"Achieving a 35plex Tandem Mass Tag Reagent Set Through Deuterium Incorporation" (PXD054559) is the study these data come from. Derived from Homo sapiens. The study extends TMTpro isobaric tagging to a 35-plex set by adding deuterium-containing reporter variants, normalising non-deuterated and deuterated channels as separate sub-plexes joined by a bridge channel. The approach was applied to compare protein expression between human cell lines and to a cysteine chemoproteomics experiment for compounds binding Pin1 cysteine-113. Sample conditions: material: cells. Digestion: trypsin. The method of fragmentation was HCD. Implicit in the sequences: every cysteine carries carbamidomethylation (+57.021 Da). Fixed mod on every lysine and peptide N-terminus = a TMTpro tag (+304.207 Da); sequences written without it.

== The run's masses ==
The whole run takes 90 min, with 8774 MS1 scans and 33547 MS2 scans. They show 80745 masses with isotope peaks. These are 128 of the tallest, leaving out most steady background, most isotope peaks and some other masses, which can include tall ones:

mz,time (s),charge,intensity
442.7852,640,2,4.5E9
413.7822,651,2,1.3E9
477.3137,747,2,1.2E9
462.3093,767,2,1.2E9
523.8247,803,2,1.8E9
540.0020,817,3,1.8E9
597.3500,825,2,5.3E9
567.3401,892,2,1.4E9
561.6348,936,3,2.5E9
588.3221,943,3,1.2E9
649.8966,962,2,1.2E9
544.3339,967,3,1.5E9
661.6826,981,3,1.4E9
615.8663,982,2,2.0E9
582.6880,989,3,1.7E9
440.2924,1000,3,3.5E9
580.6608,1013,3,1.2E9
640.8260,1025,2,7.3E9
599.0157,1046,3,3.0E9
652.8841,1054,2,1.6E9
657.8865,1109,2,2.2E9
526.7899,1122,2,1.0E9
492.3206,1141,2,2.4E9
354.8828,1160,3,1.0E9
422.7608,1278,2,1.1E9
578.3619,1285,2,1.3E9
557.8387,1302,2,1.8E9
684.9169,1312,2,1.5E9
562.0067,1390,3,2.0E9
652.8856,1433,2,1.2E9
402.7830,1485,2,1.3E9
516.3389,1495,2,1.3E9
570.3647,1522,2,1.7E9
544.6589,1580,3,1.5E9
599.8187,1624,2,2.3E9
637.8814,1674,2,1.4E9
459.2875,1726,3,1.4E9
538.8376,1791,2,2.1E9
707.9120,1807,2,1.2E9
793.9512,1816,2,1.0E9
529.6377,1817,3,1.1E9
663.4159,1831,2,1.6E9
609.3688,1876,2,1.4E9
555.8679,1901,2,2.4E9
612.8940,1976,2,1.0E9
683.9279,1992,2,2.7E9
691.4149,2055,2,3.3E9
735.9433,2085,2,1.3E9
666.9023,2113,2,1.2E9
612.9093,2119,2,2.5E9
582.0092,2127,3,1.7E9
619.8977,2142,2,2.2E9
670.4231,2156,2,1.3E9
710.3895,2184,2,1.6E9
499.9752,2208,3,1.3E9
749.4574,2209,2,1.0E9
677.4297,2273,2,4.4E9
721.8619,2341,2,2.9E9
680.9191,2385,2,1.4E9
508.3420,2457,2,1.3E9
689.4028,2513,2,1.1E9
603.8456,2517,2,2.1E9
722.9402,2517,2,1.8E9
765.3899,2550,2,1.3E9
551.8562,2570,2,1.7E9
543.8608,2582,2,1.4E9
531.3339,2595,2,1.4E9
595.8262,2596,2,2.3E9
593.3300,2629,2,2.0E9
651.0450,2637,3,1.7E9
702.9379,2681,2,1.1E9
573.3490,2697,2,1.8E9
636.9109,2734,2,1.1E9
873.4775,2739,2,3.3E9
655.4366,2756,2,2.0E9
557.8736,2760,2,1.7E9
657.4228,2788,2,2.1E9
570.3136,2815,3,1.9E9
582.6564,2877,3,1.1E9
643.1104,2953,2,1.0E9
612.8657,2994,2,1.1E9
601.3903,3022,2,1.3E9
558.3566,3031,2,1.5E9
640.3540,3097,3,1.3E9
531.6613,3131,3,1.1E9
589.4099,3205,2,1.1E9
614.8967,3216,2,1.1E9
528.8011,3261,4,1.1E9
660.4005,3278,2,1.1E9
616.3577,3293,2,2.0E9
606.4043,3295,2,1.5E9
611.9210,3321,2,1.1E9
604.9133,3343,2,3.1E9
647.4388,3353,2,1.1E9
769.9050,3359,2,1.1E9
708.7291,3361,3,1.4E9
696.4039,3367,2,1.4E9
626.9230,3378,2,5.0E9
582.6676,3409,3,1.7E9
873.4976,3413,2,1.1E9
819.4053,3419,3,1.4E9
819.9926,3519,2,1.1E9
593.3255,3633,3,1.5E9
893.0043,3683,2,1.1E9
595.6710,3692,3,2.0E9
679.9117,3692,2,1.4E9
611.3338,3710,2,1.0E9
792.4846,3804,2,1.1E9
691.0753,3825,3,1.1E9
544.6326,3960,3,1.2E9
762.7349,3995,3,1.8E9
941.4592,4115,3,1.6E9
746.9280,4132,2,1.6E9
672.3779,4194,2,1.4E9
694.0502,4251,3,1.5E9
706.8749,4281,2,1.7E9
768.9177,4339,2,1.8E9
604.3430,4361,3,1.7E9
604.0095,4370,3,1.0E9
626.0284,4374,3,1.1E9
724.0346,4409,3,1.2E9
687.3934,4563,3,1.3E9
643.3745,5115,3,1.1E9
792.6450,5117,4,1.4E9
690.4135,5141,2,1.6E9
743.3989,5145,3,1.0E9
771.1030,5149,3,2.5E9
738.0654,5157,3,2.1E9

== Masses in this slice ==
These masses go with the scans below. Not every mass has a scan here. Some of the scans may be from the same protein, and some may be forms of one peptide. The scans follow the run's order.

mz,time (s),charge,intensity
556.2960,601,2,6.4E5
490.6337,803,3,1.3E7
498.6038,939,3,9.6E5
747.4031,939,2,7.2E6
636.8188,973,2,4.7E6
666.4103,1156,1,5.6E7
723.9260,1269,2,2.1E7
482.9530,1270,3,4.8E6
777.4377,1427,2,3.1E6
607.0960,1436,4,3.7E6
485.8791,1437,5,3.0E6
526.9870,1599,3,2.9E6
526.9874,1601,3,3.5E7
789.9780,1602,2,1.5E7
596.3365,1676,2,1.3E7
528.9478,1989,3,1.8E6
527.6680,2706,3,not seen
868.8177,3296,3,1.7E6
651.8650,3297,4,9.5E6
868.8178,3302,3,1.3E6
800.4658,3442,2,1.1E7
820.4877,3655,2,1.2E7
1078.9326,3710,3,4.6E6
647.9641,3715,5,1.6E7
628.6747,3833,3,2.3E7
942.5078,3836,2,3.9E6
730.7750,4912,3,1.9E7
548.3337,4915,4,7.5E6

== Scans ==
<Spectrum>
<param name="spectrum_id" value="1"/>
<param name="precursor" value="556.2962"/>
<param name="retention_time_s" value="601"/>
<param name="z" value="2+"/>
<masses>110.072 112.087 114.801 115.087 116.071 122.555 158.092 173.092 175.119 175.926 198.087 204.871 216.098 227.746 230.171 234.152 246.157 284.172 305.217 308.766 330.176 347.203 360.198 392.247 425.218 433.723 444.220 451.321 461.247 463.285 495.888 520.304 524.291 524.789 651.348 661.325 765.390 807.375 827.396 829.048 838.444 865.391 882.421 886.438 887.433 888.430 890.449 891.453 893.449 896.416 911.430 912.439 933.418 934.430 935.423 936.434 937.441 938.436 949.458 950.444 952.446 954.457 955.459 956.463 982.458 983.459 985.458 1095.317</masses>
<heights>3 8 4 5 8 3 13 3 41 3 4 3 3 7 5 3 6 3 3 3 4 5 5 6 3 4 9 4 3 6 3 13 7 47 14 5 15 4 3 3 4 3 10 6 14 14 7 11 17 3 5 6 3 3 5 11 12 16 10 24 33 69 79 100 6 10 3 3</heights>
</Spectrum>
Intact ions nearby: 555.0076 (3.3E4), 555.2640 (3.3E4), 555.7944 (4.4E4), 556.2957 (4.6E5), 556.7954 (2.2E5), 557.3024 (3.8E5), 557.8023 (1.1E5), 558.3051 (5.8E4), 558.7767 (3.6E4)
Hits:
1. SAGMNTAR: 0.99
Peak labels: 112.09: Imm-R-NH3 | 158.09: y1-NH3 | 175.12: y1 | 246.16: y2 | 305.22: cleaved tag | 330.18: y3-NH3 | 347.20: y3 | 392.25: b1 | 444.22: y4-NH3 | 461.25: y4 | 463.29: b2 | 520.30: b3 | 651.35: b4 | 765.39: b5

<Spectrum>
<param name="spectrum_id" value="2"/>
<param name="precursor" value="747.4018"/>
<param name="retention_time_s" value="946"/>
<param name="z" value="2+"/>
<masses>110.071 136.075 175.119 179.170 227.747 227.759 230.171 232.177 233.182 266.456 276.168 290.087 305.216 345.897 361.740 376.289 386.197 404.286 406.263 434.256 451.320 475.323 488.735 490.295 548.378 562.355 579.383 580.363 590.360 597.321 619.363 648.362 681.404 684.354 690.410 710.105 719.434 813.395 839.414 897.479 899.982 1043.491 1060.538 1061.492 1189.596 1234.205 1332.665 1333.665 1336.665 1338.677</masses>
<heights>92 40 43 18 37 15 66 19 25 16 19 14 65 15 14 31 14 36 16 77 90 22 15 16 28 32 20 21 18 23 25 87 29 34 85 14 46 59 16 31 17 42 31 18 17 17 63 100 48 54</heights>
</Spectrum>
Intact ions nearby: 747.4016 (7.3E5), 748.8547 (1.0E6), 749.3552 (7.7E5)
Hits:
1. EYSETEK: 0.99
Peak labels: 136.08: Imm-Y | 305.22: cleaved tag | 406.26: a1 | 434.26: b1 | 451.32: y1 | 562.36: y2-H2O | 580.36: y2 | 597.32: b2 | 681.40: y3 | 684.35: b3 | 813.40: b4 | 897.48: y5 | 1043.49: b6 | 1060.54: y6

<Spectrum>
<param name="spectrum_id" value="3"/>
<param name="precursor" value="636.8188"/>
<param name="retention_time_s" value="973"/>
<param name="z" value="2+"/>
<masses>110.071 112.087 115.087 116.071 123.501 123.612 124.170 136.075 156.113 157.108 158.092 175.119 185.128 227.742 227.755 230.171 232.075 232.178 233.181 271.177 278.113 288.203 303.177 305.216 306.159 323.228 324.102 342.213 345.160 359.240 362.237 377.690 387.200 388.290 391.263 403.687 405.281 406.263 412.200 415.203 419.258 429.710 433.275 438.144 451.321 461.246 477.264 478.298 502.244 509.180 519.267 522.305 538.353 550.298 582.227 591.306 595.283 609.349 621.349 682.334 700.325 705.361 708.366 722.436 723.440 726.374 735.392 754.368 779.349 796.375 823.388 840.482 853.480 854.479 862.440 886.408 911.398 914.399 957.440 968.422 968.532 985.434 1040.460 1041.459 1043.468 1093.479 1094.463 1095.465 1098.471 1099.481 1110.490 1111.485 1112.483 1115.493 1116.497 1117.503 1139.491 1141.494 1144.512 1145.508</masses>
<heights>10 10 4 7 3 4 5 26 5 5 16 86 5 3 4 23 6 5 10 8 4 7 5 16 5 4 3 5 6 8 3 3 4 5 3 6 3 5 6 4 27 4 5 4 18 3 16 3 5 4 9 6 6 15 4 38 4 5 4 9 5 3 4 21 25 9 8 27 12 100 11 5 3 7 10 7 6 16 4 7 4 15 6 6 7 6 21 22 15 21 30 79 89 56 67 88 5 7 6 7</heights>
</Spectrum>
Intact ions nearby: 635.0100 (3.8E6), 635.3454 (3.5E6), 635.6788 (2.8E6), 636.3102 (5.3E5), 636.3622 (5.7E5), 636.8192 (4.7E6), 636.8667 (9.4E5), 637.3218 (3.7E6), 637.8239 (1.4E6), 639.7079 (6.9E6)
Hits:
1. GDNYCALR: 0.99
Peak labels: 112.09: Imm-R-NH3 | 136.08: Imm-Y | 157.11: y1-H2O | 158.09: y1-NH3 | 175.12: y1 | 271.18: y2-NH3 | 288.20: y2 | 305.22: cleaved tag | 342.21: y3-NH3 | 345.16: int. CAL | 359.24: y3 | 362.24: b1 | 438.14: int. NYC | 477.26: b2 | 502.24: y4-NH3 | 509.18: int. NYCA | 519.27: y4 | 591.31: b3 | 682.33: y5 | 726.37: a4 | 754.37: b4 | 779.35: y6-NH3 | 796.38: y6 | 886.41: a5 | 911.40: y7 | 914.40: b5 | 957.44: a6 | 985.43: b6

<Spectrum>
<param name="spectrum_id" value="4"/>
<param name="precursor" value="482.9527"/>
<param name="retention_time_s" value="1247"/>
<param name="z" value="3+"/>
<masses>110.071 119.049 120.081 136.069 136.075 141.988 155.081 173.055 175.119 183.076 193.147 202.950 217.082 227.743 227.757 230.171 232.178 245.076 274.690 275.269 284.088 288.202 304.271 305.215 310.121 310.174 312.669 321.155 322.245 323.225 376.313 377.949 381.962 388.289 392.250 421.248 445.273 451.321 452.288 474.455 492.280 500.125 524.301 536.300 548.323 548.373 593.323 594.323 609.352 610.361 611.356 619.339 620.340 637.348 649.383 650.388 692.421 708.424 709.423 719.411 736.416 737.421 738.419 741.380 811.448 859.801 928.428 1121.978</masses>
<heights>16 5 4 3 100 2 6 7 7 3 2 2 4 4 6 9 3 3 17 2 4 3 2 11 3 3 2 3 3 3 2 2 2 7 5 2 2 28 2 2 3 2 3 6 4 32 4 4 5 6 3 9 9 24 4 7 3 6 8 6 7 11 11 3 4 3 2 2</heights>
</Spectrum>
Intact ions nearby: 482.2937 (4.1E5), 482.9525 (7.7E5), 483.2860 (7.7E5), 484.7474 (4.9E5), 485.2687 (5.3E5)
Hits:
1. SSGTVYPK: 0.98
Peak labels: 136.08: Imm-Y | 274.69: y2 2+ | 305.22: cleaved tag | 392.25: b1 | 451.32: y1 | 536.30: b3 | 548.37: y2 | 609.35: a4 | 619.34: b4-H2O | 637.35: b4 | 708.42: a5 | 736.42: b5

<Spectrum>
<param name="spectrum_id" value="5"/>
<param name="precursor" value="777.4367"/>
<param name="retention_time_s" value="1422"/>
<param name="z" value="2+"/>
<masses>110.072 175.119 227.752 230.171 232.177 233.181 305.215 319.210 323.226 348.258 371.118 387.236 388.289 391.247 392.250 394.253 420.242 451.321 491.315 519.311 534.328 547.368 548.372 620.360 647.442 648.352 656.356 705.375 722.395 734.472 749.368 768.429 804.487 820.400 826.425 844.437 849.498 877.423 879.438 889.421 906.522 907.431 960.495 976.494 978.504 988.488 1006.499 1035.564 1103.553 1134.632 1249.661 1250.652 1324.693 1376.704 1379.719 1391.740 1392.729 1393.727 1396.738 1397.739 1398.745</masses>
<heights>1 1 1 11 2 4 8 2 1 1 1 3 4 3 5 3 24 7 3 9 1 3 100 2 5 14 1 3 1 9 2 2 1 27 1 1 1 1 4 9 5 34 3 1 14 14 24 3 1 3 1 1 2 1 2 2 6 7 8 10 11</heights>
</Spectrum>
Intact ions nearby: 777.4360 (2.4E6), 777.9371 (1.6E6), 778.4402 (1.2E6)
Hits:
1. DVEGDSVPK: 0.99
Peak labels: 305.22: cleaved tag | 392.25: a1 | 420.24: b1 | 451.32: y1 | 491.32: a2 | 519.31: b2 | 548.37: y2 | 620.36: a3 | 647.44: y3 | 648.35: b3 | 705.38: b4 | 734.47: y4 | 768.43: precursor-H2O 2+ | 820.40: b5 | 849.50: y5 | 879.44: a6 | 889.42: b6-H2O | 906.52: y6 | 907.43: b6 | 978.50: a7 | 988.49: b7-H2O | 1006.50: b7 | 1035.56: y7 | 1103.55: b8 | 1134.63: y8

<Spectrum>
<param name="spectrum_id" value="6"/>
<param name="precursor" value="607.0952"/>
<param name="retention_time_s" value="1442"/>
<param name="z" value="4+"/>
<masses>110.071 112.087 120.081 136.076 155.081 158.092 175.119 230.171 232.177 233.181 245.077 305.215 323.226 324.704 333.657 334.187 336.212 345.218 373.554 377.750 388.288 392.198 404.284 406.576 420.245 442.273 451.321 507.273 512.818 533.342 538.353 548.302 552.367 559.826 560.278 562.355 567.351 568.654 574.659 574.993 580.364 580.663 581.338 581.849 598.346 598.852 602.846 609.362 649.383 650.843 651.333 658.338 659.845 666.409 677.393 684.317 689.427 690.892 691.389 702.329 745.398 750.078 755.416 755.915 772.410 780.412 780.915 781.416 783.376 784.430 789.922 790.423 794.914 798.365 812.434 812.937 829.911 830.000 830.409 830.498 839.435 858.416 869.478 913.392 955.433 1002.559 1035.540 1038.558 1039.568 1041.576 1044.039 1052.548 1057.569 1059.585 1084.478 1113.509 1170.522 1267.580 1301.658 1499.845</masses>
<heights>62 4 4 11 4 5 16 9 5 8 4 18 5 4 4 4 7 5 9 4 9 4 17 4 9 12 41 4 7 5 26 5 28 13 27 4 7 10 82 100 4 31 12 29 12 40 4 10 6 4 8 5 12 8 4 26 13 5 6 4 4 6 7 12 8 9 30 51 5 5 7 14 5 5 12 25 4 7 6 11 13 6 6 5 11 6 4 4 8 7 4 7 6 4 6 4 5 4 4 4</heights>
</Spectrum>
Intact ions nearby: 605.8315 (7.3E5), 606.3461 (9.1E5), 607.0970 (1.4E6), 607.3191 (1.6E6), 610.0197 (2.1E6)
Hits:
1. HKEDVYENLHTK: 0.99
Peak labels: 110.07: Imm-H | 136.08: Imm-Y | 305.22: cleaved tag | 336.21: y3-H2O 2+ | 345.22: y3 2+ | 373.55: b4 3+ | 406.58: b5 3+ | 442.27: b1 | 451.32: y1 | 552.37: y2 | 559.83: b4 2+ | 602.85: precursor-NH3 4+ | 609.36: b5 2+ | 689.43: y3 | 690.89: b6 2+ | 691.39: b6 2+ isotope | 755.42: b7 2+ | 755.92: b7 2+ isotope | 812.43: b8 2+

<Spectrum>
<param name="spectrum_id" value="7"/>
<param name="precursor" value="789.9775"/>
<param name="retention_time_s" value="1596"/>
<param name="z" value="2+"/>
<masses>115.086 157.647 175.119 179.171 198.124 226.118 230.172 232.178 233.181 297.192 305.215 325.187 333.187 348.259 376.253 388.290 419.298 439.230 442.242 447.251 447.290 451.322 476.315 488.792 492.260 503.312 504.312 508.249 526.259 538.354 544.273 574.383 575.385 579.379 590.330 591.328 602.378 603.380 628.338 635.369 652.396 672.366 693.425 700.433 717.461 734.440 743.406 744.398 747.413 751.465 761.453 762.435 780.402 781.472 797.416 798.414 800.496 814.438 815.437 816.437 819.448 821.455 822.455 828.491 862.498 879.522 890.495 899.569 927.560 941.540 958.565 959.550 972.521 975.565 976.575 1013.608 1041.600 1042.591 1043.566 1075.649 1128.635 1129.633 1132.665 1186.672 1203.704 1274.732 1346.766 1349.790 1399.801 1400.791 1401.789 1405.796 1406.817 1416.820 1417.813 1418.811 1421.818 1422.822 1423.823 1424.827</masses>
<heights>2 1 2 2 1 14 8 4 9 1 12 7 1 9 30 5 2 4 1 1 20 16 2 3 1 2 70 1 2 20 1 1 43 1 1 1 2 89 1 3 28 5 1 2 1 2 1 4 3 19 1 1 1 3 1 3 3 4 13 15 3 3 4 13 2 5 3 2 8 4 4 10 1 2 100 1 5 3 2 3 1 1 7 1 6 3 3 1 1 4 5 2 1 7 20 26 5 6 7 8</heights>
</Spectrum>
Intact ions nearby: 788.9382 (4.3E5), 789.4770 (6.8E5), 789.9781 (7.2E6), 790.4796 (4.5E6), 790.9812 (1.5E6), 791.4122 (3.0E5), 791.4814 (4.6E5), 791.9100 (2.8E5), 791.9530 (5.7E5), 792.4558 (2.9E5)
Hits:
1. AAGVPQVNSK: 0.99
Peak labels: 198.12: int. PQ-CO | 226.12: int. PQ | 305.22: cleaved tag | 325.19: int. VPQ | 348.26: a1 | 376.25: b1 | 419.30: a2 | 439.23: int. PQVN | 447.29: b2 | 451.32: y1 | 476.32: a3 | 488.79: y6 2+ | 504.31: b3 | 526.26: int. PQVNS | 538.35: y2 | 575.39: a4 | 603.38: b4 | 635.37: y3-NH3 | 652.40: y3 | 700.43: b5 | 734.44: y4-NH3 | 751.47: y4 | 781.47: precursor-NH3 2+ | 800.50: a6 | 828.49: b6 | 862.50: y5-NH3 | 879.52: y5 | 899.57: a7 | 927.56: b7 | 958.57: y6-H2O | 959.55: y6-NH3 | 976.58: y6 | 1013.61: a8 | 1041.60: b8 | 1075.65: y7 | 1128.64: b9 | 1129.63: b9 isotope | 1132.67: y8 | 1186.67: y9-NH3 | 1203.70: y9

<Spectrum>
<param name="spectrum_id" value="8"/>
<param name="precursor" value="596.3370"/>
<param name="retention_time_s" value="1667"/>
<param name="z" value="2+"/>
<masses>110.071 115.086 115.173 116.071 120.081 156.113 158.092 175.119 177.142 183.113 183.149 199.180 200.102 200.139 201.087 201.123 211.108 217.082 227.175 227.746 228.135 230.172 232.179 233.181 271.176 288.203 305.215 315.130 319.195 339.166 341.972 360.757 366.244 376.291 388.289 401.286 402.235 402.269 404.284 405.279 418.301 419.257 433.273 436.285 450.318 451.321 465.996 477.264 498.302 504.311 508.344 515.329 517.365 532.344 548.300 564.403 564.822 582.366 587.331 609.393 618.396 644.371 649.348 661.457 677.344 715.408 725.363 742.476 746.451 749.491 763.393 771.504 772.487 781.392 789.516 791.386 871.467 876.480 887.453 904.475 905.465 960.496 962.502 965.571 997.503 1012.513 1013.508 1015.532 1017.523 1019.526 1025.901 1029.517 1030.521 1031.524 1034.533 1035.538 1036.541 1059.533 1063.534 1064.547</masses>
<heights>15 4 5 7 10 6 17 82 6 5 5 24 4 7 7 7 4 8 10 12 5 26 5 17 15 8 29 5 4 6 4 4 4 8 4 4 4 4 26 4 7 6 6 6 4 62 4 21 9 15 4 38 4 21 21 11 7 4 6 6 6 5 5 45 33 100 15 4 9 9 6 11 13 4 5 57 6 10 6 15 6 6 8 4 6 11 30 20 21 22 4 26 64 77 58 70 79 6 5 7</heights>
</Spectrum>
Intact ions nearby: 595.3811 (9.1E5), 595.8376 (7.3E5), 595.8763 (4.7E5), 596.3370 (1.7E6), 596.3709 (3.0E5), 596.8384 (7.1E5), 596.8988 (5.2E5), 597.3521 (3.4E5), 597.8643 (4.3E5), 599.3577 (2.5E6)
Hits:
1. GDAENLLR: 0.99
Peak labels: 158.09: y1-NH3 | 175.12: y1 | 271.18: y2-NH3 | 288.20: y2 | 305.22: cleaved tag | 315.13: int. AEN | 401.29: y3 | 477.26: b2 | 498.30: y4-NH3 | 515.33: y4 | 548.30: b3 | 587.33: precursor-H2O 2+ | 644.37: y5 | 649.35: a4 | 677.34: b4 | 715.41: y6 | 763.39: a5 | 791.39: b5 | 876.48: a6 | 904.48: b6

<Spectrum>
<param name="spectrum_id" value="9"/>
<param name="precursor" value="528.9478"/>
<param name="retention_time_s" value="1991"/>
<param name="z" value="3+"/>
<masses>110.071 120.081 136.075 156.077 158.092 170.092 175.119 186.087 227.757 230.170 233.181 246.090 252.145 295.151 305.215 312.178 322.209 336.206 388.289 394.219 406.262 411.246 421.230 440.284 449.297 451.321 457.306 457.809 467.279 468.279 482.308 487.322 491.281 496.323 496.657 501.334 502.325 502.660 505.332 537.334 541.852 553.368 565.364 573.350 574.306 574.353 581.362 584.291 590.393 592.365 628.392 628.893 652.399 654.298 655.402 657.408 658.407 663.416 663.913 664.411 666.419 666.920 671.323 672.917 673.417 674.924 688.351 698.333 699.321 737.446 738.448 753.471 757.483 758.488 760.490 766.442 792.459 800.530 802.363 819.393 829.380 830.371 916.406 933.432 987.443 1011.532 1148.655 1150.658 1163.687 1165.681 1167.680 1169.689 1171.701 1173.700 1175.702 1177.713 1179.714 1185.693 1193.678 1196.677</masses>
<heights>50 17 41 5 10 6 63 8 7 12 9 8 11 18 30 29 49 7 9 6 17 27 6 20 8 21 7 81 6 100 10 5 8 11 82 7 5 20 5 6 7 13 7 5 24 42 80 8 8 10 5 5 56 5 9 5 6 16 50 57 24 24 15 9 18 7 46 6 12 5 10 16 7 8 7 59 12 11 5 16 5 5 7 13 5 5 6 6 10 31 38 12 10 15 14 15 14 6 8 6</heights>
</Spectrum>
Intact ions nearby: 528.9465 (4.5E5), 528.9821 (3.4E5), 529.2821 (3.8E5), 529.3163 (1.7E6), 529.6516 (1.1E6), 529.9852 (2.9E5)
Hits:
1. YLANMNYVHR: 0.99
Peak labels: 110.07: Imm-H | 136.08: Imm-Y | 158.09: y1-NH3 | 175.12: y1 | 295.15: y2-NH3 | 305.22: cleaved tag | 312.18: y2 | 394.22: y3-NH3 | 411.25: y3 | 440.28: a1 | 468.28: b1 | 553.37: a2 | 574.31: y4 | 581.36: b2 | 652.40: b3 | 671.32: y5-NH3 | 688.35: y5 | 738.45: a4 | 766.44: b4 | 802.36: y6-NH3 | 819.39: y6 | 916.41: y7-NH3 | 933.43: y7 | 987.44: y8-NH3 | 1011.53: b6

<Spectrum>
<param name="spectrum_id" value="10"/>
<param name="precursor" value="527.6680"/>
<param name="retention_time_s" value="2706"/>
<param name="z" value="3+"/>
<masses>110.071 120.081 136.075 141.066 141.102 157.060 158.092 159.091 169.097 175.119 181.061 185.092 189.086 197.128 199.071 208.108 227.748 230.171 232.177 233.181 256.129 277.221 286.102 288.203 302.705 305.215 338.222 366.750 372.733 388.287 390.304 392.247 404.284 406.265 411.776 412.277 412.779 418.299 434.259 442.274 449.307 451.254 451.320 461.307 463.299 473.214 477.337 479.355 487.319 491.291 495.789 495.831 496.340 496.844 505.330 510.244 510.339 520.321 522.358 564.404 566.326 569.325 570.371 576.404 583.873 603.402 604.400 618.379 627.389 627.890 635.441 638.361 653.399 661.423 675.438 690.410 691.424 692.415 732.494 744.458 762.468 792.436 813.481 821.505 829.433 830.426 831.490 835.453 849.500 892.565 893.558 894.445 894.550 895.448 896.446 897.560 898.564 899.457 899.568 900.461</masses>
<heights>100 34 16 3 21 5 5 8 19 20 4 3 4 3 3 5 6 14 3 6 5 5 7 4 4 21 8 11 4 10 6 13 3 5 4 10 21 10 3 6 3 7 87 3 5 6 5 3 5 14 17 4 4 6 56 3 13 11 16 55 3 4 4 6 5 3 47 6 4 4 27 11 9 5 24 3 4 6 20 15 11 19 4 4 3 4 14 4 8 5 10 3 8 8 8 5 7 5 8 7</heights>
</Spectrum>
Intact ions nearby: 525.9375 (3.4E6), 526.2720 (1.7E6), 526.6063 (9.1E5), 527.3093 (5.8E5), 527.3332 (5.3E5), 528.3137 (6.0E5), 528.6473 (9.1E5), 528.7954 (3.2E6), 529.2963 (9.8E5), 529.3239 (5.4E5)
Hits:
1. SLVASSPALK: 0.99
Peak labels: 256.13: int. SPA | 305.22: cleaved tag | 366.75: y4 2+ | 392.25: b1 | 451.32: y1 | 477.34: a2 | 487.32: b2-H2O | 505.33: b2 | 564.40: y2 | 576.40: a3 | 604.40: b3 | 635.44: y3 | 675.44: b4 | 732.49: y4 | 744.46: b5-H2O | 762.47: b5 | 821.51: a6 | 831.49: b6-H2O | 849.50: b6

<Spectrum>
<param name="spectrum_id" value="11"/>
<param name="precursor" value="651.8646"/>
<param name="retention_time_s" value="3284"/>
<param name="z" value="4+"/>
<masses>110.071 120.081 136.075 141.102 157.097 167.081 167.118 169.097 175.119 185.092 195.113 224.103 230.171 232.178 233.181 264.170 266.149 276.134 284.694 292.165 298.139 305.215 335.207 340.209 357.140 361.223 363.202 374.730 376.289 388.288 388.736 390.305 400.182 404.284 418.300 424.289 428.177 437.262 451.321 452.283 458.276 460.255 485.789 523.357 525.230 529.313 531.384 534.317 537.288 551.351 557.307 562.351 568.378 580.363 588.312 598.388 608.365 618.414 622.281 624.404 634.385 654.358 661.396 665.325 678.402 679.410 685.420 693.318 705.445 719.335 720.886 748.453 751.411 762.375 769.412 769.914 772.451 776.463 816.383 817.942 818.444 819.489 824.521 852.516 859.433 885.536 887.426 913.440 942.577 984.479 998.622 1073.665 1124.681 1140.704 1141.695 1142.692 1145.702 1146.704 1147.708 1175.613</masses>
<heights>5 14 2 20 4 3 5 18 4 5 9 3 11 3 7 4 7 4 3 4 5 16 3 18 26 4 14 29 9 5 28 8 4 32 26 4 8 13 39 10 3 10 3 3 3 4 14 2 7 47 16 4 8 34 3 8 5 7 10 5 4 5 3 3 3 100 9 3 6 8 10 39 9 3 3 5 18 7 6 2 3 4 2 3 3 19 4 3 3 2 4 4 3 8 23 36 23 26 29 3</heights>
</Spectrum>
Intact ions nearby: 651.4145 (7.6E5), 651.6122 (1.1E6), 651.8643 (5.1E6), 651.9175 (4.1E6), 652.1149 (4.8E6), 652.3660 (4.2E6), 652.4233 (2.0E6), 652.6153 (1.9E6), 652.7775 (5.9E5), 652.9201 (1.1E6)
Hits:
1. VFQPPPPPPPAPSGDAPAEK: 0.99
Peak labels: 120.08: Imm-F | 266.15: int. PPA | 292.17: int. PPP | 298.14: int. PAE | 305.22: cleaved tag | 357.14: int. PSGD | 363.20: int. PPPA | 374.73: y4 2+ | 376.29: a1 | 404.28: b1 | 428.18: int. PSGDA | 451.32: y1 | 460.26: int. PPPPA | 523.36: a2 | 525.23: int. PAPSGD | 551.35: b2 | 557.31: int. PPPPPA | 562.35: y2-H2O | 580.36: y2 | 588.31: y9 2+ | 661.40: b3-H2O | 679.41: b3 | 720.89: y12 2+ | 748.45: y4 | 769.41: y13 2+ | 776.46: b4 | 817.94: y14 2+ | 818.44: y14 2+ isotope | 819.49: y5 | 1175.61: y9

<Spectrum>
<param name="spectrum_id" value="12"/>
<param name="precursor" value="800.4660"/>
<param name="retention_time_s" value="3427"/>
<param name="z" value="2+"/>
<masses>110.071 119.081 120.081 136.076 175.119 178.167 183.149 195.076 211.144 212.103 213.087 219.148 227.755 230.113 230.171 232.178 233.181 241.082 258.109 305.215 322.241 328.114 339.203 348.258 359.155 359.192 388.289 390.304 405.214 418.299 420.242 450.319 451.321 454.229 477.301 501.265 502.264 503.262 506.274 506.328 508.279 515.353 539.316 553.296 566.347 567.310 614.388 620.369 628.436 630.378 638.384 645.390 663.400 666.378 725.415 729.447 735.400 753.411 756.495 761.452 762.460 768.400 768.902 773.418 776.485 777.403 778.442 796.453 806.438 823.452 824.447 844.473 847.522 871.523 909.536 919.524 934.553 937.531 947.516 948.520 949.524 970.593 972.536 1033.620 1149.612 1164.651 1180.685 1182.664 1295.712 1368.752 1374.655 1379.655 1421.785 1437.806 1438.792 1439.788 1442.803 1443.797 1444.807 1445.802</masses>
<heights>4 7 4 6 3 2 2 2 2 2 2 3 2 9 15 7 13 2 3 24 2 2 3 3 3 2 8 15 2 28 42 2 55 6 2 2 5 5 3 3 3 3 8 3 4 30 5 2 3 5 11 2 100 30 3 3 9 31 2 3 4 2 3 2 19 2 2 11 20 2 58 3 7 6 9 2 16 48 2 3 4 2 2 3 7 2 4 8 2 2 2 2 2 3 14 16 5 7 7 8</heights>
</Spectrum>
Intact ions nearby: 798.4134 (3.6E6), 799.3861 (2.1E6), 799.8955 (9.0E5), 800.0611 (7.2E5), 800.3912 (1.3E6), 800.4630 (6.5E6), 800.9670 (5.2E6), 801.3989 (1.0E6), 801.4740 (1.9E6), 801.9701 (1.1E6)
Hits:
1. DFVSALPDK: 0.99
Peak labels: 120.08: Imm-F | 183.15: int. LP-CO | 211.14: int. LP | 213.09: int. PD | 305.22: cleaved tag | 405.21: int. FVSA | 420.24: b1 | 451.32: y1 | 539.32: a2 | 566.35: y2 | 567.31: b2 | 638.38: a3 | 645.39: y3-H2O | 663.40: y3 | 666.38: b3 | 725.42: a4 | 735.40: b4-H2O | 753.41: b4 | 776.49: y4 | 796.45: a5 | 806.44: b5-H2O | 824.45: b5 | 847.52: y5 | 909.54: a6 | 919.52: b6-H2O | 934.55: y6 | 937.53: b6 | 1033.62: y7 | 1149.61: b8 | 1180.69: y8

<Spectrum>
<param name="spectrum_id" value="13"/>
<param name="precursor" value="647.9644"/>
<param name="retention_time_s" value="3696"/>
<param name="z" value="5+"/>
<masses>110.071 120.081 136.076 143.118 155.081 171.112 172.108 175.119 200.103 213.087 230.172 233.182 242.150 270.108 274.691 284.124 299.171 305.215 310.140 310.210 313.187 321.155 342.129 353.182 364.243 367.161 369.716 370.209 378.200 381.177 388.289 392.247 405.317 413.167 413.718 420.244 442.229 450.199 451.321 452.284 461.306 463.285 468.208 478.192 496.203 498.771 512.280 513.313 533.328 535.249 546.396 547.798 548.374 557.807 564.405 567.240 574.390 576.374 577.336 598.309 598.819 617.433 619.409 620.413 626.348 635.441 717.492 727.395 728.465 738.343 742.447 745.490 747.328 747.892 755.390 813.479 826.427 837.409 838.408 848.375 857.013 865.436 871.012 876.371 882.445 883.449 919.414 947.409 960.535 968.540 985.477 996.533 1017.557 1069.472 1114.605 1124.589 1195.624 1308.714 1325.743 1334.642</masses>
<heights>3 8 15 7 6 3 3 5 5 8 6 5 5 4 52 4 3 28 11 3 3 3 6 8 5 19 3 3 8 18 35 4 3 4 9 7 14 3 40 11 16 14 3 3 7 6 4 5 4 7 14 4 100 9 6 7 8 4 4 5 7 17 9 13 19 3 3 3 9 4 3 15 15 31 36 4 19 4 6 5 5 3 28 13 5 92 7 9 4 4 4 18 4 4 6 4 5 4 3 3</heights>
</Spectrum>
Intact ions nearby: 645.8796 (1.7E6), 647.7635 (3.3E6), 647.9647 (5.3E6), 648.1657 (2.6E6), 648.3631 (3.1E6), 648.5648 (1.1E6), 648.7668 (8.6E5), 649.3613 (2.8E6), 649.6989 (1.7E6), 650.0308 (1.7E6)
Hits:
1. SAYEAGIQALKPPDAPGPDEAPK via the M+1 peak: 0.99
Peak labels: 136.08: Imm-Y | 143.12: int. GI-CO | 155.08: int. PG | 171.11: int. GI | 172.11: int. QA-CO | 200.10: int. QA | 213.09: int. PD | 242.15: int. IQ | 270.11: int. GPD | 274.69: y2 2+ | 284.12: int. PDA | 299.17: int. GIQ | 305.22: cleaved tag | 310.14: int. PPD | 310.21: y3 2+ | 313.19: int. IQA | 342.13: int. PDE | 367.16: int. PGPD | 370.21: int. AGIQ | 381.18: int. PPDA | 392.25: b1 | 413.17: int. PDEA | 451.32: y1 | 463.29: b2 | 496.20: int. PGPDE | 535.25: int. PPDAPG | 546.40: int. LK | 548.37: y2 | 557.81: y8 2+ | 567.24: int. PGPDEA | 617.43: int. ALK | 619.41: y3 | 620.41: y3 isotope | 626.35: b3 | 727.40: a4 | 742.45: int. KPPD | 745.49: int. QALK | 747.89: y12 2+ | 755.39: b4 | 826.43: b5 | 865.44: b6-H2O | 871.01: b11 2+ | 883.45: b6 | 960.54: y6 | 968.54: a7 | 996.53: b7 | 1017.56: y7 | 1114.61: y8 | 1124.59: b8 | 1195.62: b9 | 1308.71: b10

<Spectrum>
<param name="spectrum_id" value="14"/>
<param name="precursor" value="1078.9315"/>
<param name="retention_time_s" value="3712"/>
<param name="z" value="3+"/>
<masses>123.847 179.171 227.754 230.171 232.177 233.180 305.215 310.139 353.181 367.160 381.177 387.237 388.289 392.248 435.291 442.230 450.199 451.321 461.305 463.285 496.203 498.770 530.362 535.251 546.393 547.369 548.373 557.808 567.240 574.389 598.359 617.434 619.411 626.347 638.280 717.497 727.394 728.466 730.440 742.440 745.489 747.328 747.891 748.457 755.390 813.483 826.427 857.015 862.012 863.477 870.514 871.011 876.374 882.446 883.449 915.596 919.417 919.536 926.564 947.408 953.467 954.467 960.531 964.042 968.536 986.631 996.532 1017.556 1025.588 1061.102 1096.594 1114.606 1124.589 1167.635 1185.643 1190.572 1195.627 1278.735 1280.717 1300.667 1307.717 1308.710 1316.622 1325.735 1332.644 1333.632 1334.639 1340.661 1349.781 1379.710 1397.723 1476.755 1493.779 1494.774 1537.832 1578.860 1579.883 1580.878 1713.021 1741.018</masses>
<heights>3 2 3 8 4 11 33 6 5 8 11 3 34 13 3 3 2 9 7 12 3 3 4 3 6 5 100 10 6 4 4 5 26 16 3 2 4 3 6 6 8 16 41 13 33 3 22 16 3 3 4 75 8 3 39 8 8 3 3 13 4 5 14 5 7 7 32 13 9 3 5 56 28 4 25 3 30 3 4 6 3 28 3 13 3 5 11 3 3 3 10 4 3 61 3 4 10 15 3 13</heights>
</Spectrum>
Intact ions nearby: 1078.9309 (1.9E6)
Hits:
1. SAYEAGIQALKPPDAPGPDEAPK: 0.99
Peak labels: 305.22: cleaved tag | 310.14: int. PPD | 367.16: int. PGPD | 381.18: int. PPDA | 392.25: b1 | 435.29: a2 | 451.32: y1 | 463.29: b2 | 496.20: int. PGPDE | 530.36: y2-H2O | 535.25: int. PPDAPG | 546.39: int. LK | 548.37: y2 | 557.81: y8 2+ | 567.24: int. PGPDEA | 617.43: int. ALK | 619.41: y3 | 626.35: b3 | 727.39: a4 | 730.44: y4-H2O | 742.44: int. KPPD | 745.49: int. QALK | 747.89: y12 2+ | 748.46: y4 | 755.39: b4 | 826.43: b5 | 862.01: b11-H2O 2+ | 863.48: y5 | 871.01: b11 2+ | 883.45: b6 | 919.54: b12 2+ | 960.53: y6 | 964.04: y13 2+ | 968.54: a7 | 996.53: b7 | 1017.56: y7 | 1061.10: b15 2+ | 1096.59: y8-H2O | 1114.61: y8 | 1124.59: b8 | 1167.64: y9-H2O | 1185.64: y9 | 1195.63: b9 | 1280.72: a10 | 1300.67: y10 | 1308.71: b10 | 1379.71: y11-H2O | 1397.72: y11 | 1476.76: y12-H2O | 1494.77: y12 | 1713.02: a11 | 1741.02: b11

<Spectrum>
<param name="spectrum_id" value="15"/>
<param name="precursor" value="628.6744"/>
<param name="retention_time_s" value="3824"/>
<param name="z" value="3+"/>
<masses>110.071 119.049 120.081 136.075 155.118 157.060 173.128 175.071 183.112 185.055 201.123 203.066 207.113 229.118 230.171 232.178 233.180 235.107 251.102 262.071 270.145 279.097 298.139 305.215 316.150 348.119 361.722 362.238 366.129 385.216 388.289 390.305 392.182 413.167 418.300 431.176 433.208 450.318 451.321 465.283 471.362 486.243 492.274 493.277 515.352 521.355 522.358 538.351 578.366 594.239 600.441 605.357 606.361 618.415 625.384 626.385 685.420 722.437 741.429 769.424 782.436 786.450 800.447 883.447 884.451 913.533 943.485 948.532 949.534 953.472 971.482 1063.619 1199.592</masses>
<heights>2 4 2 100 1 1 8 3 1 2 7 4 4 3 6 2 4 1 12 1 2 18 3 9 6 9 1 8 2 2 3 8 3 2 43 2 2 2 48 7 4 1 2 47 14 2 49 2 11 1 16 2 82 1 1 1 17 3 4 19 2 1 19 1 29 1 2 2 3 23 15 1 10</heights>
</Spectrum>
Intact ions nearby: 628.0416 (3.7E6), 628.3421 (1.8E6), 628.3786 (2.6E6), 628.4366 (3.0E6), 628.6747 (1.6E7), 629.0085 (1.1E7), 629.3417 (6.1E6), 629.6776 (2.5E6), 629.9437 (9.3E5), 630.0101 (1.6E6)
Hits:
1. GMIYDSLDYAK: 0.99
Peak labels: 136.08: Imm-Y | 173.13: int. SL-CO | 175.07: int. DS-CO | 183.11: int. SL-H2O | 185.06: int. DS-H2O | 201.12: int. SL | 203.07: int. DS | 207.11: int. YA-CO | 229.12: int. LD | 235.11: int. YA | 251.10: int. YD-CO | 279.10: int. YD | 298.14: int. DSL-H2O | 305.22: cleaved tag | 316.15: int. DSL | 348.12: int. YDS-H2O | 362.24: b1 | 366.13: int. YDS | 392.18: int. IYD | 431.18: int. DSLD | 451.32: y1 | 465.28: a2 | 492.27: y6-NH3 2+ | 493.28: b2 | 522.36: y2 | 578.37: a3 | 606.36: b3 | 685.42: y3 | 741.43: a4 | 769.42: b4 | 782.44: y4-H2O | 800.45: y4 | 884.45: b5 | 913.53: y5 | 943.49: a6 | 953.47: b6-H2O | 971.48: b6 | 1199.59: b8

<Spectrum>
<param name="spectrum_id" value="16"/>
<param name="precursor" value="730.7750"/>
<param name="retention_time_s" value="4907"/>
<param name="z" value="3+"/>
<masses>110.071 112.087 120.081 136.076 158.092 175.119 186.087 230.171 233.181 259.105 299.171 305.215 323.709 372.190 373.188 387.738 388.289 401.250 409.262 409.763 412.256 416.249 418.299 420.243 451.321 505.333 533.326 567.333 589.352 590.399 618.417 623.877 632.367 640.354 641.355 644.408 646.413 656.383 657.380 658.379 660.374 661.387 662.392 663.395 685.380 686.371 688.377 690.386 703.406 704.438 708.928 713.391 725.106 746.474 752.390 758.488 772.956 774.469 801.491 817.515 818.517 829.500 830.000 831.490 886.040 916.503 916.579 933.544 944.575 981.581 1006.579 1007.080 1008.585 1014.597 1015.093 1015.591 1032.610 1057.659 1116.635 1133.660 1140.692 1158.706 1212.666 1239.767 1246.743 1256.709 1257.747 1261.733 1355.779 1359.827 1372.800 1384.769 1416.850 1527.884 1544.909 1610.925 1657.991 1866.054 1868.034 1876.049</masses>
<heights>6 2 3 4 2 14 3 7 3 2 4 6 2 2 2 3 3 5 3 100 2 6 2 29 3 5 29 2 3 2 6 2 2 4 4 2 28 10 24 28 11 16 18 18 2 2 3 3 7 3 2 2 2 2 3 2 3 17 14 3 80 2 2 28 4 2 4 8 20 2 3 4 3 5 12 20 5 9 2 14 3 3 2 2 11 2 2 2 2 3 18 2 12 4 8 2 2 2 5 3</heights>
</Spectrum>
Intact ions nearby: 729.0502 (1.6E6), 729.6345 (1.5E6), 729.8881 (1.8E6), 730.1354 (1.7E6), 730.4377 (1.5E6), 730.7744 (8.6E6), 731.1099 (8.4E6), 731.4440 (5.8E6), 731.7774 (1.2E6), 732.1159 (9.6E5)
Hits:
1. DLIQGLLTVDPNKR: 0.99
Peak labels: 112.09: Imm-R-NH3 | 158.09: y1-NH3 | 175.12: y1 | 186.09: int. QG | 299.17: int. IQG | 305.22: cleaved tag | 401.25: y4-NH3 2+ | 409.76: y4 2+ | 412.26: int. LIQG | 420.24: b1 | 505.33: a2 | 533.33: b2 | 567.33: y7 2+ | 590.40: y2-NH3 | 618.42: a3 | 623.88: y8 2+ | 644.41: int. PNK | 646.41: b3 | 704.44: y3-NH3 | 708.93: y10 2+ | 725.11: precursor-NH3 3+ | 746.47: a4 | 772.96: y11 2+ | 774.47: b4 | 801.49: y4-NH3 | 818.52: y4 | 829.50: y12 2+ | 830.00: y12 2+ isotope | 831.49: b5 | 886.04: y13 2+ | 916.58: a6 | 933.54: y5 | 944.58: b6 | 1014.60: y6-H2O | 1015.59: y6-NH3 | 1032.61: y6 | 1057.66: b7 | 1116.64: y7-NH3 | 1133.66: y7 | 1140.69: b8-H2O | 1158.71: b8 | 1239.77: b9-H2O | 1246.74: y8 | 1355.78: b10-NH3 | 1359.83: y9 | 1372.80: b10 | 1416.85: y10 | 1527.88: y11-NH3 | 1544.91: y11 | 1657.99: y12

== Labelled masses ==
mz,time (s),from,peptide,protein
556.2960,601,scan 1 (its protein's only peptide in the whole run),SAGMNTAR,WARS2 (rests on one peptide)
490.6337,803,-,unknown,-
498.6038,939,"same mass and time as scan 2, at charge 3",EYSETEK,ABCC1
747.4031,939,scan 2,EYSETEK,ABCC1
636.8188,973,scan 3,GDNYCALR,OTULIN
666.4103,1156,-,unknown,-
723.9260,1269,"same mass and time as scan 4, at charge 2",SSGTVYPK,CD2AP
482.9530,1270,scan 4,SSGTVYPK,CD2AP
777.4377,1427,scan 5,DVEGDSVPK,HEATR5A
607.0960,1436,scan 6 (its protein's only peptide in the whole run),HKEDVYENLHTK,PTPN6 (rests on one peptide)
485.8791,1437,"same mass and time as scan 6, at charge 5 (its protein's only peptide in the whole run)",HKEDVYENLHTK,PTPN6 (rests on one peptide)
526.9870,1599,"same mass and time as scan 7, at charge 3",AAGVPQVNSK,PPP1R9B
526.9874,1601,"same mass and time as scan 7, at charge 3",AAGVPQVNSK,PPP1R9B
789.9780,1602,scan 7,AAGVPQVNSK,PPP1R9B
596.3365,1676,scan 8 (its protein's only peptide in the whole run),GDAENLLR,SHB (rests on one peptide)
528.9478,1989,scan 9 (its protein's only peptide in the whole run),YLANMNYVHR,EPHA2 (rests on one peptide)
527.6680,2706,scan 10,SLVASSPALK,HEATR5A
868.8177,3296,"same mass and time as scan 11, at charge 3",VFQPPPPPPPAPSGDAPAEK,PPP1R9B
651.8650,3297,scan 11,VFQPPPPPPPAPSGDAPAEK,PPP1R9B
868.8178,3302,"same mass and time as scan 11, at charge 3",VFQPPPPPPPAPSGDAPAEK,PPP1R9B
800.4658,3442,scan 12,DFVSALPDK,ABCC1
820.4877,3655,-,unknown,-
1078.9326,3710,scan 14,SAYEAGIQALKPPDAPGPDEAPK,PPP1R9B
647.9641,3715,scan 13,SAYEAGIQALKPPDAPGPDEAPK via the M+1 peak,PPP1R9B
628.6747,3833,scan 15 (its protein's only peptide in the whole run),GMIYDSLDYAK,RPS24 (rests on one peptide)
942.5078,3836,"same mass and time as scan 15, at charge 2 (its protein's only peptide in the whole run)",GMIYDSLDYAK,RPS24 (rests on one peptide)
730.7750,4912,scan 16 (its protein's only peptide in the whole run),DLIQGLLTVDPNKR,RPS6KA5 (rests on one peptide)
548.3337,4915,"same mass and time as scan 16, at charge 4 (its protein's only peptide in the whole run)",DLIQGLLTVDPNKR,RPS6KA5 (rests on one peptide)

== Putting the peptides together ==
- Scans 2 and 12: 2 peptides of Multidrug resistance-associated protein 1 (ABCC1, P33527). These scans cover residues 1266-1272 and 1410-1418 of its 1531 residues.
- Scans 5 and 10: 2 peptides of HEAT repeat-containing protein 5A (HEATR5A, Q86XA9). These scans cover residues 762-770 and 1991-2000 of its 2040 residues.
- Scans 7, 11, 13 and 14: 3 peptides of Neurabin-2 (PPP1R9B, Q96SB3). These scans cover residues 21-43, 233-242 and 250-269 of its 817 residues.